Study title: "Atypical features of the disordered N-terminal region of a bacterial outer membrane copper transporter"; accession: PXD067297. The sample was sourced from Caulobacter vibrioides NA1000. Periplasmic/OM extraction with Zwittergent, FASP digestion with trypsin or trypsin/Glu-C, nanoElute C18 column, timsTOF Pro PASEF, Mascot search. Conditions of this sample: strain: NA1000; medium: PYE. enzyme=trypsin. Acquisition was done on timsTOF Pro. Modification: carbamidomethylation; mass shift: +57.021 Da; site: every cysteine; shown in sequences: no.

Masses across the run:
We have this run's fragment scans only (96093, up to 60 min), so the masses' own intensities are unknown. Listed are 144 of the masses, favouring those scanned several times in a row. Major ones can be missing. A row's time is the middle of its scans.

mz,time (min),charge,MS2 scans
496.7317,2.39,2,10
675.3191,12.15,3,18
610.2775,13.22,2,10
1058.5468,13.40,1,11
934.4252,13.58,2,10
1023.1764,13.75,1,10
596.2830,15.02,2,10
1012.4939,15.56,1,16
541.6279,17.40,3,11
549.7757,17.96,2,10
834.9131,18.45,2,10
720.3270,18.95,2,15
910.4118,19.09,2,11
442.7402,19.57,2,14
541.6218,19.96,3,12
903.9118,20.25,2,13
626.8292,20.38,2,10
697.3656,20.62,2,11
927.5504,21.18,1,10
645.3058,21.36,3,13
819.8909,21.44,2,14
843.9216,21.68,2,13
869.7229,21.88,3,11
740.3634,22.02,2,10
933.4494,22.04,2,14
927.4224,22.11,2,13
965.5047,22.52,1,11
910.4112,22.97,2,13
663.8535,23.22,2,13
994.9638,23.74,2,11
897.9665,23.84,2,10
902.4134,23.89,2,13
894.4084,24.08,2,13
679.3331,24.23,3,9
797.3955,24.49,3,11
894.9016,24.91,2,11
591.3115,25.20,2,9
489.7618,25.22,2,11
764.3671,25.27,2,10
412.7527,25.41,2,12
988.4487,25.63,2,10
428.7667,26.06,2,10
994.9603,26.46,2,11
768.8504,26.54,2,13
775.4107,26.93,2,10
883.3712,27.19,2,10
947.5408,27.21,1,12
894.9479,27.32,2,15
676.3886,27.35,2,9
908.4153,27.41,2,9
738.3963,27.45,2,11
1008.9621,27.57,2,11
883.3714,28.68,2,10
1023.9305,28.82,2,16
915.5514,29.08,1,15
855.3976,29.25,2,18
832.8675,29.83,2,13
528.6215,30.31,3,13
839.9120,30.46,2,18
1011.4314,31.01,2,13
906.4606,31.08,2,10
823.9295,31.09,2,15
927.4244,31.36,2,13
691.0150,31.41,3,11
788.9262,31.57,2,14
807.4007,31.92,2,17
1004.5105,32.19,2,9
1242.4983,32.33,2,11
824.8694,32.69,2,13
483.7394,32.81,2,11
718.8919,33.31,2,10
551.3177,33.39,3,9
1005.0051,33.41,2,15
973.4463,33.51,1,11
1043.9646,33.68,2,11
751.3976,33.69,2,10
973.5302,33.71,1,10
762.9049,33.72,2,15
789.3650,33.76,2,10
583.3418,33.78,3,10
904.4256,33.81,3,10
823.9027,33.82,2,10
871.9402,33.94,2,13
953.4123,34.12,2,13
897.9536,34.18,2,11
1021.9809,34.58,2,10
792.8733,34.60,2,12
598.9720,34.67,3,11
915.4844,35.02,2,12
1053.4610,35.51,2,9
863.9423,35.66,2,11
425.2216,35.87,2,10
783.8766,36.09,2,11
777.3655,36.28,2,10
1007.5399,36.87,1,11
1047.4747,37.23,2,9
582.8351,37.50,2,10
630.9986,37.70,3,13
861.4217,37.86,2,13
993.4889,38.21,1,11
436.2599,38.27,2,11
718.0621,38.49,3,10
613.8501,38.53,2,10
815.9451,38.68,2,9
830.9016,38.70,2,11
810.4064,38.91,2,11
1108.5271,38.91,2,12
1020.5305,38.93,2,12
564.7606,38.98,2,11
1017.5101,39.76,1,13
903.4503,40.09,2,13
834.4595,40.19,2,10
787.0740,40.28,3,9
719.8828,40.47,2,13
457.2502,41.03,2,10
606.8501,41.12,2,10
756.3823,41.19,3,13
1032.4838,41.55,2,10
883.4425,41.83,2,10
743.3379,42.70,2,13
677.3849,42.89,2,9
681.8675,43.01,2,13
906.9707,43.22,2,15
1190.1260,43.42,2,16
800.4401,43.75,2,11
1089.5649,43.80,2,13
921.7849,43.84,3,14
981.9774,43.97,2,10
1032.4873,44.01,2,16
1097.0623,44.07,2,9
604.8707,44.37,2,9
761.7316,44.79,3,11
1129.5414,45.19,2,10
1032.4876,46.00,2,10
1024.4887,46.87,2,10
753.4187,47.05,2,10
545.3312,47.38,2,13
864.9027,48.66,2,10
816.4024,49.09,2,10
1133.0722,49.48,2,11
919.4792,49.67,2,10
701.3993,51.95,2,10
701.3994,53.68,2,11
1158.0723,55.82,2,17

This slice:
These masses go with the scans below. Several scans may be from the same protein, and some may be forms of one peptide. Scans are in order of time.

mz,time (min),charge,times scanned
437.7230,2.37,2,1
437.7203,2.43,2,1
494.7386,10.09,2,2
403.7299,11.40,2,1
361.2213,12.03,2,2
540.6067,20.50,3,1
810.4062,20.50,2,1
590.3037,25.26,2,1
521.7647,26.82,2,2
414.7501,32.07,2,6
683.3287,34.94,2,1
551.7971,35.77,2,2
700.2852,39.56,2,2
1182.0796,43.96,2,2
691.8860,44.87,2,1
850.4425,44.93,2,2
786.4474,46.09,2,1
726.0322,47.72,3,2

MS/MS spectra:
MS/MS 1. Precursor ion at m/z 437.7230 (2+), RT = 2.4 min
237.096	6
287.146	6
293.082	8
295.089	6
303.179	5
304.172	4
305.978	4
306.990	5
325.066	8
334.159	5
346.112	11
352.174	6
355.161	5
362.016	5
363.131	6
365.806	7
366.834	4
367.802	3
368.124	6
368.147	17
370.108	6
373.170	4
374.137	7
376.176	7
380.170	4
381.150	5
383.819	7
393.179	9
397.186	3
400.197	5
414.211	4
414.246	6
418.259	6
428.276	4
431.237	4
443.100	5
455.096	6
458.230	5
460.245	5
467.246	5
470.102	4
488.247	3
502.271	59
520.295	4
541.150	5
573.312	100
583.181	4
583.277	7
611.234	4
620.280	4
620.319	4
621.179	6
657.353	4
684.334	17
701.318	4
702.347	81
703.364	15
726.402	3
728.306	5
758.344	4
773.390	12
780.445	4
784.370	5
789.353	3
Sequence: TAEAAQQR
Reliability: almost certain, 99%
Source protein: Methyl-accepting chemotaxis protein (CCNA_00348, A0A0H3C535)
Fragment assignments: y2 (303.179), y3 (431.237), y4 (502.271), y5 (573.312), y6 (702.347), y7 (773.390), b4 (373.170), y3-NH3 (414.211), y6-H2O (684.334), b4-H2O (355.161)

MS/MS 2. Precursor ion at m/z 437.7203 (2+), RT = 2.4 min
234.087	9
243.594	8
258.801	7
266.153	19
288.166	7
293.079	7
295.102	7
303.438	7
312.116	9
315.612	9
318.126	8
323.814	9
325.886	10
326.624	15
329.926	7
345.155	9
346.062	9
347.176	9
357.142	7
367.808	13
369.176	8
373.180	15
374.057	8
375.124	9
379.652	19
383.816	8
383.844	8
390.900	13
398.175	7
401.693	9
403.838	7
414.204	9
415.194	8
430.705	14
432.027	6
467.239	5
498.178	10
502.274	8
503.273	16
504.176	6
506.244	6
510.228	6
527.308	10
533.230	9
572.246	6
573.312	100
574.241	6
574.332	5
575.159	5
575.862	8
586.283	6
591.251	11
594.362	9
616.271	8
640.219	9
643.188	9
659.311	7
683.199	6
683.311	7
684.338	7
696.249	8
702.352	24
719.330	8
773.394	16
The same precursor as scan 1 and at about the same time. Recurring here: that scan's y4, y5, y6 and y7.
Sequence: TAEAAQQR
Reliability: almost certain, 98%
Source protein: Methyl-accepting chemotaxis protein (CCNA_00348, A0A0H3C535)
Fragment assignments: y4 (502.274), y5 (573.312), y6 (702.352), y7 (773.394), y3-NH3 (414.204), y6-H2O (684.338), b7-NH3 (683.311)

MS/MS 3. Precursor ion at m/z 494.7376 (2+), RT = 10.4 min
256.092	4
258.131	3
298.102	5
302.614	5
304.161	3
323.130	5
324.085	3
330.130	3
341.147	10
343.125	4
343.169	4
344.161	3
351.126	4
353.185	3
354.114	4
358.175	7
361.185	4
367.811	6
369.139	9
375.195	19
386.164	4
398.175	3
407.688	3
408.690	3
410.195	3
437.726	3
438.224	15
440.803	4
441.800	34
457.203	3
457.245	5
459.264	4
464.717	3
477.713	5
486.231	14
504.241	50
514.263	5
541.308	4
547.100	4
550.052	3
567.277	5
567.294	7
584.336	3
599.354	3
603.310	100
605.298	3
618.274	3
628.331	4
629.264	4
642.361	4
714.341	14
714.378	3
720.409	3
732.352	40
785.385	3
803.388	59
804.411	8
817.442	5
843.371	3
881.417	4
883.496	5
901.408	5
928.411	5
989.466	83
Sequence: ANAEVEAER
Reliability: almost certain, 99%
Source protein: Methyl-accepting chemotaxis protein (CCNA_00348, A0A0H3C535)
Fragment assignments: y2 (304.161), y3 (375.195), y4 (504.241), y5 (603.310), y6 (732.352), y7 (803.388), b4 (386.164), y3-NH3 (358.175), y4-H2O (486.231), y6-H2O (714.341), y7-H2O (785.385), b4-NH3 (369.139), internal-EAE (330.130)

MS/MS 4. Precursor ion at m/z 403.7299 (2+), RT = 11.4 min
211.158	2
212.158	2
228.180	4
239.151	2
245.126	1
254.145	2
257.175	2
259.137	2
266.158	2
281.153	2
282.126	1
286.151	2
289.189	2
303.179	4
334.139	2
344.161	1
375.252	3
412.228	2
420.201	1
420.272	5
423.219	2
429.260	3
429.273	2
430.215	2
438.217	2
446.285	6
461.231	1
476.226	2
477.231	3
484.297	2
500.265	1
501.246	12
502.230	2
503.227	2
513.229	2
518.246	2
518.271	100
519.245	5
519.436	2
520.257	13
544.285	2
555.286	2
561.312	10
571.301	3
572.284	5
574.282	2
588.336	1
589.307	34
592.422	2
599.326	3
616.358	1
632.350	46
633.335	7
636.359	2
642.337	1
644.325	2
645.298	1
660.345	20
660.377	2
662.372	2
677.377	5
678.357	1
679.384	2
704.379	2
Sequence: none found

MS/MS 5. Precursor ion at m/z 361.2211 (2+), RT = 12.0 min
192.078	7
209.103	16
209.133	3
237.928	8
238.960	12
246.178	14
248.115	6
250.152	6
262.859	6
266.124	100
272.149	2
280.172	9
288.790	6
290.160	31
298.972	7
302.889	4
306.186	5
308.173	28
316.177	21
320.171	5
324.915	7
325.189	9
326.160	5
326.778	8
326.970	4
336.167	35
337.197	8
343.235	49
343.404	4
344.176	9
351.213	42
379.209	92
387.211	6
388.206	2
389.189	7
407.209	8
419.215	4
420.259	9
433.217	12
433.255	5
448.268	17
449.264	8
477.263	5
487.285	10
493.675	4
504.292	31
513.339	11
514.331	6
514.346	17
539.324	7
Sequence: AHGLPVK
Reliability: more likely than not, 65%
Source protein: Imidazolonepropionase (hutI, B8H2S2), if the peptide is right
Fragment assignments: y2 (246.178), y3 (343.235), y5 (513.339), b2 (209.103), b3 (266.124), b4 (379.209), b3-H2O (248.115), a4 (351.213), internal-HGL (308.173)

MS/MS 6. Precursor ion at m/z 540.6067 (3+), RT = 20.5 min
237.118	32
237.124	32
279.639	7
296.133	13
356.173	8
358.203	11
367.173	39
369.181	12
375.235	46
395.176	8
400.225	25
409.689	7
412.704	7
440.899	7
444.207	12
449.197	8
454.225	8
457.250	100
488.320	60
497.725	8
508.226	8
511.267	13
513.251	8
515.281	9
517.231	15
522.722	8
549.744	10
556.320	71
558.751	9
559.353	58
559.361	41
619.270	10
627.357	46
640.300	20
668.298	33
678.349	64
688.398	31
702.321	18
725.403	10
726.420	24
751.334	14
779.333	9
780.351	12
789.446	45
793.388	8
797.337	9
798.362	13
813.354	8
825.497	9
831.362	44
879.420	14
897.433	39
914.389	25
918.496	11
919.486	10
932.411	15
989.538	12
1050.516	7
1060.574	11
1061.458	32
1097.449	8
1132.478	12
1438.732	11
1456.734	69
Sequence: YTTGHAAETEALVTR
Reliability: almost certain, 99%
Source protein: Methyl-accepting chemotaxis protein (CCNA_00348, A0A0H3C535)
Fragment assignments: y3 (375.235), y4 (488.320), y5 (559.353), y6 (688.398), y7 (789.446), y8 (918.496), y9 (989.538), y10 (1060.574), y13++ (678.349), y14 (1456.734), b7 (702.321), b8 (831.362), b9 (932.411), b10 (1061.458), b11 (1132.478), y3-NH3 (358.203), y14-H2O (1438.732), b8-H2O (813.354), b9-H2O (914.389), a2 (237.124), internal-TGH (296.133), internal-TGHA (367.173)

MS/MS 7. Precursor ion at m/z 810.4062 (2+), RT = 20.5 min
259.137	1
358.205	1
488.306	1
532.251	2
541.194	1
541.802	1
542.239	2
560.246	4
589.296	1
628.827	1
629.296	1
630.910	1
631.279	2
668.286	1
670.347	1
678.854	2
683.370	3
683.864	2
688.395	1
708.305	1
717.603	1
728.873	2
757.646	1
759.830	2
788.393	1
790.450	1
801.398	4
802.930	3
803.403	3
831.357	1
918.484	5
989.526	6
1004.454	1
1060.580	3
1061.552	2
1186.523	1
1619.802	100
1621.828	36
Same neutral mass as scan 6, at another charge and at about the same time. Shared peaks include scan 6's b8, y6, y8 and y9.
Sequence: YTTGHAAETEALVTR
Reliability: highly likely, 90%
Source protein: Methyl-accepting chemotaxis protein (CCNA_00348, A0A0H3C535)
Fragment assignments: y6 (688.395), y8 (918.484), y9 (989.526), y14++ (728.873), b5 (560.246), b6 (631.279), b8 (831.357), y2-NH3 (259.137), y3-NH3 (358.205), b5-H2O (542.239), a5 (532.251), p-H2O++ (801.398), p (1619.802)

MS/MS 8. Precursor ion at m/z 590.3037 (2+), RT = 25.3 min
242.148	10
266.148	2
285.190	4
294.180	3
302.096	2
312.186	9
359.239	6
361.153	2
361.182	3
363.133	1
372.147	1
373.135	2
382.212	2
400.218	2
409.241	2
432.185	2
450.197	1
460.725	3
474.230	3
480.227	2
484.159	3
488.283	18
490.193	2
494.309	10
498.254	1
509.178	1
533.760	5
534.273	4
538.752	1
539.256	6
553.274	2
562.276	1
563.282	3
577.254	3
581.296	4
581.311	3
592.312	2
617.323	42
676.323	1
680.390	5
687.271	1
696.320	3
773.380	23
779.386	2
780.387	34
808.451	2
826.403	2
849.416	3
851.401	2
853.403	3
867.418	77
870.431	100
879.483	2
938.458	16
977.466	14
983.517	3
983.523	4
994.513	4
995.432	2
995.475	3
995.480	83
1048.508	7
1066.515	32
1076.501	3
Sequence: LAGASYEEIAR
Reliability: almost certain, 99%
Source protein: Imidazolonepropionase (hutI, B8H2S2)
Fragment assignments: y3 (359.239), y4 (488.283), y5 (617.323), y6 (780.387), y7 (867.418), y8 (938.458), y9 (995.480), y10 (1066.515), y10++ (533.760), b3 (242.148), b5 (400.218), b6 (563.282), y7-H2O (849.416), y8-H2O++ (460.725), y9-H2O (977.466), y10-H2O (1048.508), b5-H2O (382.212), p-H2O++ (581.296)
Probably co-isolated: GEDAQWPHLK, charge 2, m/z 590.79; its peaks: b3 (302.096), b4 (373.135), y4 (494.309), y5 (680.390), b6 (687.271), y6 (808.451), y7 (879.483), y8 (994.513)

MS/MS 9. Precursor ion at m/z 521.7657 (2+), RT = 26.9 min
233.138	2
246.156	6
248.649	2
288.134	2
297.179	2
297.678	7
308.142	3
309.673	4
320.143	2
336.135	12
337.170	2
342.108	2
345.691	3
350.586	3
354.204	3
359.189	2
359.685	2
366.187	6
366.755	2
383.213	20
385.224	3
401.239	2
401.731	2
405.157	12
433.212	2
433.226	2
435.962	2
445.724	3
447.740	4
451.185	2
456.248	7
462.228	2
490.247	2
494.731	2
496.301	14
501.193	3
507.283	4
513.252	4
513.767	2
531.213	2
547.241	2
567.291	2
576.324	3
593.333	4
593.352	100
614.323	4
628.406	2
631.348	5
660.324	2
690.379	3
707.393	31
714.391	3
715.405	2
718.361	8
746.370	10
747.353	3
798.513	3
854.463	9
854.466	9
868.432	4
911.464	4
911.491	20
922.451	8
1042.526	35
Sequence: MGFNPLHAR
Reliability: almost certain, 99%
Source protein: Imidazolonepropionase (hutI, B8H2S2)
Fragment assignments: y2 (246.156), y3 (383.213), y4 (496.301), y4++ (248.649), y5 (593.352), y5++ (297.179), y6 (707.393), y6++ (354.204), y7 (854.463), y8 (911.491), y8++ (456.248), b3 (336.135), b5 (547.241), b6 (660.324), y3-NH3 (366.187), y5-NH3 (576.324), y6-NH3 (690.379), y6-NH3++ (345.691), y8-NH3++ (447.740), a3 (308.142), p-NH3++ (513.252), p (1042.526)

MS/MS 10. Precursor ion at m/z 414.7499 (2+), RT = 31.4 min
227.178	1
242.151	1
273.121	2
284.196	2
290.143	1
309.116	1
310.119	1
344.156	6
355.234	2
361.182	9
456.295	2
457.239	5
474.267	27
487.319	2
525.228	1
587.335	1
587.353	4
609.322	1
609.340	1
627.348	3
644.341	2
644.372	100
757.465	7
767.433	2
Sequence: ALGLLADR
Reliability: almost certain, 99%
Source protein: Imidazolonepropionase (hutI, B8H2S2)
Fragment assignments: y2 (290.143), y3 (361.182), y4 (474.267), y5 (587.353), y6 (644.372), y7 (757.465), b3 (242.151), b4 (355.234), y2-NH3 (273.121), y3-NH3 (344.156), y4-NH3 (457.239), y6-NH3 (627.348), internal-LGL (284.196)

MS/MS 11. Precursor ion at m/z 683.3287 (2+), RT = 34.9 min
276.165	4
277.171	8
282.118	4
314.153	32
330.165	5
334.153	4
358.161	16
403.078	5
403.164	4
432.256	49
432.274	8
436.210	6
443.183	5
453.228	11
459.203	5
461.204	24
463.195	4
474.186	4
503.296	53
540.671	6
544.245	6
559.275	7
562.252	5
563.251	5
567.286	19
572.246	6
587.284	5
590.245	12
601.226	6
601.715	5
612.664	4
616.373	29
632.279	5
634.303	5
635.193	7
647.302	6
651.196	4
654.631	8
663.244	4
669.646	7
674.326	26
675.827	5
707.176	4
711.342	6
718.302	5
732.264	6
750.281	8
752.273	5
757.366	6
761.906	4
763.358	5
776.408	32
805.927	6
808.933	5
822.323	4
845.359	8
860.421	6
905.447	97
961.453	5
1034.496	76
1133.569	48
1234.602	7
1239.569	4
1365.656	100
Sequence: MTVEECLAGVTR
Reliability: almost certain, 99%
Source protein: Imidazolonepropionase (hutI, B8H2S2)
Fragment assignments: y2 (276.165), y4 (432.256), y5 (503.296), y6 (616.373), y7 (776.408), y8 (905.447), y8++ (453.228), y9 (1034.496), y10 (1133.569), y10++ (567.286), y11 (1234.602), b4 (461.204), b5 (590.245), b6 (750.281), b3-H2O (314.153), b5-H2O (572.246), b6-H2O (732.264), b7-H2O (845.359), a5 (562.252), p-H2O++ (674.326), p (1365.656), internal-TVE (330.165), internal-VEE (358.161), internal-ECL (403.164)

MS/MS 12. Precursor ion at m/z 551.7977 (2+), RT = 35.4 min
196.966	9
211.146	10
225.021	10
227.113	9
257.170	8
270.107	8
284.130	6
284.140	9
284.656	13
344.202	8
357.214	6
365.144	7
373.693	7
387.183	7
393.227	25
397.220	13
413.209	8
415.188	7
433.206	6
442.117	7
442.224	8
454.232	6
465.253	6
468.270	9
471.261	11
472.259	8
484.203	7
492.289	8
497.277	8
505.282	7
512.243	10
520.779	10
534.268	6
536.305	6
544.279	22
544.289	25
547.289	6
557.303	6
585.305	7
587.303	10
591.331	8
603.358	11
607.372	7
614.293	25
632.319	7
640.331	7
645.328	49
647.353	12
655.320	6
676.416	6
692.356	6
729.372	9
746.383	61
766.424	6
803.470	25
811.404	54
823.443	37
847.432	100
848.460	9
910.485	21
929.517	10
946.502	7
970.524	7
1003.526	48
Sequence: VGVTTTFLGAH
Reliability: almost certain, 99%
Source protein: Imidazolonepropionase (hutI, B8H2S2)
Fragment assignments: y2 (227.113), y4 (397.220), y5 (544.289), y7 (746.383), y7++ (373.693), y8 (847.432), y9 (946.502), y10 (1003.526), b4 (357.214), b10-H2O (929.517)

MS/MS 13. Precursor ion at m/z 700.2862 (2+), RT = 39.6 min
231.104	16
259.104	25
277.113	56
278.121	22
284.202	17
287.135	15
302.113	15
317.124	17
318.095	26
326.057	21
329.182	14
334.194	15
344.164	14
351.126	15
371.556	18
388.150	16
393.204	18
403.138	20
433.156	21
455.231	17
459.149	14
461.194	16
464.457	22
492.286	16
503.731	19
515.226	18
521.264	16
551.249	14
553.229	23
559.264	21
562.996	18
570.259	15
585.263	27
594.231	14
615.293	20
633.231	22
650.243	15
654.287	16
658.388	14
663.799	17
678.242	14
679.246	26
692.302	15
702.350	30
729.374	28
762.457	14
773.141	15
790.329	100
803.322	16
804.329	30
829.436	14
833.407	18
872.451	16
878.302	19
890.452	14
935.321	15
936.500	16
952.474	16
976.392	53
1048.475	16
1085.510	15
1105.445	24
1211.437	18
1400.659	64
Sequence: AVGASSSDDWEEF
Reliability: highly likely, 90%
Source protein: Methyl-accepting chemotaxis protein (CCNA_00348, A0A0H3C535)
Fragment assignments: b9 (790.329), b10 (976.392), b11 (1105.445), y2-H2O (277.113), y11-H2O (1211.437), b6-H2O (455.231)

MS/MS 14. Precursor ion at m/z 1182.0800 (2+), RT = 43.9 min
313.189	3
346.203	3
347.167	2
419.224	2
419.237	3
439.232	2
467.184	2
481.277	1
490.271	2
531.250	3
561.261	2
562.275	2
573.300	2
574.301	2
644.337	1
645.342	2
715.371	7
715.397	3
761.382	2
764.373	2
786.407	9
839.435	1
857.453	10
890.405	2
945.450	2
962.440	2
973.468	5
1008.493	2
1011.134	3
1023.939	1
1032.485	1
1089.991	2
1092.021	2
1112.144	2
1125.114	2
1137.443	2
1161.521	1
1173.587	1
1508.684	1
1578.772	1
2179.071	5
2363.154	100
Sequence: IAYAGPAAAAPTFEAAESIDVDGR
Reliability: almost certain, 99%
Source protein: Imidazolonepropionase (hutI, B8H2S2)
Fragment assignments: y3 (347.167), y5 (561.261), y7 (761.382), y8 (890.405), y10 (1032.485), y11 (1161.521), y21++ (1008.493), y22 (2179.071), y22++ (1089.991), b4 (419.224), b6 (573.300), b7 (644.337), b8 (715.371), b9 (786.407), b10 (857.453), b10-H2O (839.435), p-NH3++ (1173.587)

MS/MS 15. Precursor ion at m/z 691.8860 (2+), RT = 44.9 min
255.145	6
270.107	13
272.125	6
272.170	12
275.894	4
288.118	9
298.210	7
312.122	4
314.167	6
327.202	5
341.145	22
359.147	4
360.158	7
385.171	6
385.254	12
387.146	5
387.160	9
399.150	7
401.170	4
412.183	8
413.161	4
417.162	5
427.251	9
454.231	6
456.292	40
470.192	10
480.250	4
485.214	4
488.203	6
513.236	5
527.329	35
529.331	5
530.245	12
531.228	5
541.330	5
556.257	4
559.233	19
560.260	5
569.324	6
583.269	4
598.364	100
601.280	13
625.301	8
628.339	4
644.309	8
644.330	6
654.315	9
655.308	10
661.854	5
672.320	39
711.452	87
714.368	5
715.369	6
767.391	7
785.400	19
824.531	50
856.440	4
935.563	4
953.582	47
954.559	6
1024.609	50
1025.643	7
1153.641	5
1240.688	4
Sequence: AASEAELIAAALPR
Reliability: almost certain, 99%
Source protein: Imidazolonepropionase (hutI, B8H2S2)
Fragment assignments: y2 (272.170), y3 (385.254), y4 (456.292), y5 (527.329), y6 (598.364), y7 (711.452), y8 (824.531), y9 (953.582), y10 (1024.609), y11 (1153.641), y12 (1240.688), b6 (559.233), b7 (672.320), b8 (785.400), b9 (856.440), y2-NH3 (255.145), y9-H2O (935.563), b4-H2O (341.145), b5-H2O (412.183), b7-H2O (654.315), b8-H2O (767.391), internal-ASE-H2O (270.107), internal-ASE (288.118), internal-LIA (298.210), internal-AEL (314.167), internal-IAAA (327.202), internal-SEAE (417.162), internal-AELI (427.251)

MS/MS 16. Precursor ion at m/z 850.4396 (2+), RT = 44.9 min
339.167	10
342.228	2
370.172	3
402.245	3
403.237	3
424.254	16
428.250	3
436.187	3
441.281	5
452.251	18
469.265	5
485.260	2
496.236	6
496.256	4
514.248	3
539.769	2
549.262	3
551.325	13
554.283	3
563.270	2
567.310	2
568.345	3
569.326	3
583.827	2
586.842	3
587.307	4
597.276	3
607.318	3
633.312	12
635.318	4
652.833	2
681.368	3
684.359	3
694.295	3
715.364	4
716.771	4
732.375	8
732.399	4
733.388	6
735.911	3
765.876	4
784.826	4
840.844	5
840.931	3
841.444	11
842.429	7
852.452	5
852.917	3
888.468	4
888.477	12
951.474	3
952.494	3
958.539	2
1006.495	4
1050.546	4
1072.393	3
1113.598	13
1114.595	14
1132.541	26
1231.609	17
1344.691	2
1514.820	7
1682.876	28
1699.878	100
Sequence: QGLGIVEDGVVACLGGR
Reliability: almost certain, 99%
Source protein: Imidazolonepropionase (hutI, B8H2S2)
Fragment assignments: y4 (402.245), y6 (633.312), y7 (732.375), y9 (888.468), y11 (1132.541), y12 (1231.609), y13 (1344.691), b6 (568.345), b4-NH3 (339.167), b5-NH3 (452.251), b10-NH3 (951.474), b11-NH3 (1050.546), p-H2O++ (841.444), p (1699.878)

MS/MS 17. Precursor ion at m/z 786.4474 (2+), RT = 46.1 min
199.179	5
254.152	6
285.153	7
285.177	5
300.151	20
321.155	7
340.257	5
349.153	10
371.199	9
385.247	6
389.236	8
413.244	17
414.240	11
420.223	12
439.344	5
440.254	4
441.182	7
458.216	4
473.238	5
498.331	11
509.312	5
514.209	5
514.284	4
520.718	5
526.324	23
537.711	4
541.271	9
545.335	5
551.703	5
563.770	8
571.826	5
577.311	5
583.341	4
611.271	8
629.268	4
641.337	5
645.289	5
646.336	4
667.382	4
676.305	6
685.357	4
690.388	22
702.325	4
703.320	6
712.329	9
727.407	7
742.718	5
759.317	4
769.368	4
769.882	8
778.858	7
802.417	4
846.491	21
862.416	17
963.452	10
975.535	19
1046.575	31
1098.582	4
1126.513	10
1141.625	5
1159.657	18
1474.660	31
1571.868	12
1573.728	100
Sequence: LDALLAEGVTTVEIK
Reliability: highly likely, 90%
Source protein: Imidazolonepropionase (hutI, B8H2S2)
Fragment assignments: y3 (389.236), y8 (846.491), y9 (975.535), y10 (1046.575), y11 (1159.657), b3 (300.151), b4 (413.244), b5 (526.324), y11-NH3++ (571.826), a4 (385.247), a5 (498.331)

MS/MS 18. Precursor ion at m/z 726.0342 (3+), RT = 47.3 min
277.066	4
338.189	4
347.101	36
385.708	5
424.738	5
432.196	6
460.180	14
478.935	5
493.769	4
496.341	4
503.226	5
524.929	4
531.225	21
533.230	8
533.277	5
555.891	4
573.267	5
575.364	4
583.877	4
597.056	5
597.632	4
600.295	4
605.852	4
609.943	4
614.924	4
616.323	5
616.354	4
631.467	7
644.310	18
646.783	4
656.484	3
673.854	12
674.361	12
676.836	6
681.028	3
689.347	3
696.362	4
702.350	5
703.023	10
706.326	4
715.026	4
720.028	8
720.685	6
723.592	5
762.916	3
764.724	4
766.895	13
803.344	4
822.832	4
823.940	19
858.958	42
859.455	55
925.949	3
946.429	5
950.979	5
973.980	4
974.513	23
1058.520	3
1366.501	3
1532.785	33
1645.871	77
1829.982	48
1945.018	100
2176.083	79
Sequence: ACDLAIWDVERPAELVYR
Reliability: highly likely, 90%
Source protein: Imidazolonepropionase (hutI, B8H2S2)
Fragment assignments: y2 (338.189), y10++ (616.354), y11++ (673.854), y12 (1532.785), y12++ (766.895), y13 (1645.871), y14++ (858.958), y15 (1829.982), y16 (1945.018), y17+++ (702.350), b3 (347.101), b4 (460.180), b5 (531.225), b6 (644.310), y8-NH3++ (493.769), a5 (503.226), p-H2O+++ (720.028), p (2176.083), y11++ isotope (674.361), y14++ isotope (859.455)

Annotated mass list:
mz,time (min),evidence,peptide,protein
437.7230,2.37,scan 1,TAEAAQQR,Methyl-accepting chemotaxis protein (A0A0H3C535)
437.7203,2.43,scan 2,TAEAAQQR,Methyl-accepting chemotaxis protein (A0A0H3C535)
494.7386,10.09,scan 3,ANAEVEAER,Methyl-accepting chemotaxis protein (A0A0H3C535)
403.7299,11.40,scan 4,not assigned,-
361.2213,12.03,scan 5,AHGLPVK (uncertain),"hutI, if the peptide is right"
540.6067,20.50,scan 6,YTTGHAAETEALVTR,Methyl-accepting chemotaxis protein (A0A0H3C535)
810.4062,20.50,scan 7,YTTGHAAETEALVTR,Methyl-accepting chemotaxis protein (A0A0H3C535)
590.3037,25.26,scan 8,LAGASYEEIAR,hutI
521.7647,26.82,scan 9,MGFNPLHAR,hutI
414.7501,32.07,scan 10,ALGLLADR,hutI
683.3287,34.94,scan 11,MTVEECLAGVTR,hutI
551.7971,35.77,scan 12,VGVTTTFLGAH,hutI
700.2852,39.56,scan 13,AVGASSSDDWEEF,Methyl-accepting chemotaxis protein (A0A0H3C535)
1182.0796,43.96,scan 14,IAYAGPAAAAPTFEAAESIDVDGR,hutI
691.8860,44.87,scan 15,AASEAELIAAALPR,hutI
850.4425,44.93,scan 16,QGLGIVEDGVVACLGGR,hutI
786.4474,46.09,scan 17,LDALLAEGVTTVEIK,hutI
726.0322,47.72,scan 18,ACDLAIWDVERPAELVYR,hutI

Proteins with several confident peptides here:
- Scans 1, 2, 3, 6, 7 and 13: 4 peptides of Methyl-accepting chemotaxis protein (CCNA_00348, A0A0H3C535). These scans cover residues 164-178, 264-280 and 655-667 of its 667 residues.
- Scans 8, 9, 10, 11, 12, 14, 15, 16, 17 and 18: 10 peptides of Imidazolonepropionase (hutI, B8H2S2). These scans cover residues 20-60, 87-97, 111-139, 165-175, 339-350, 355-362 and 370-396 of its 401 residues. Scan 5 may belong here too.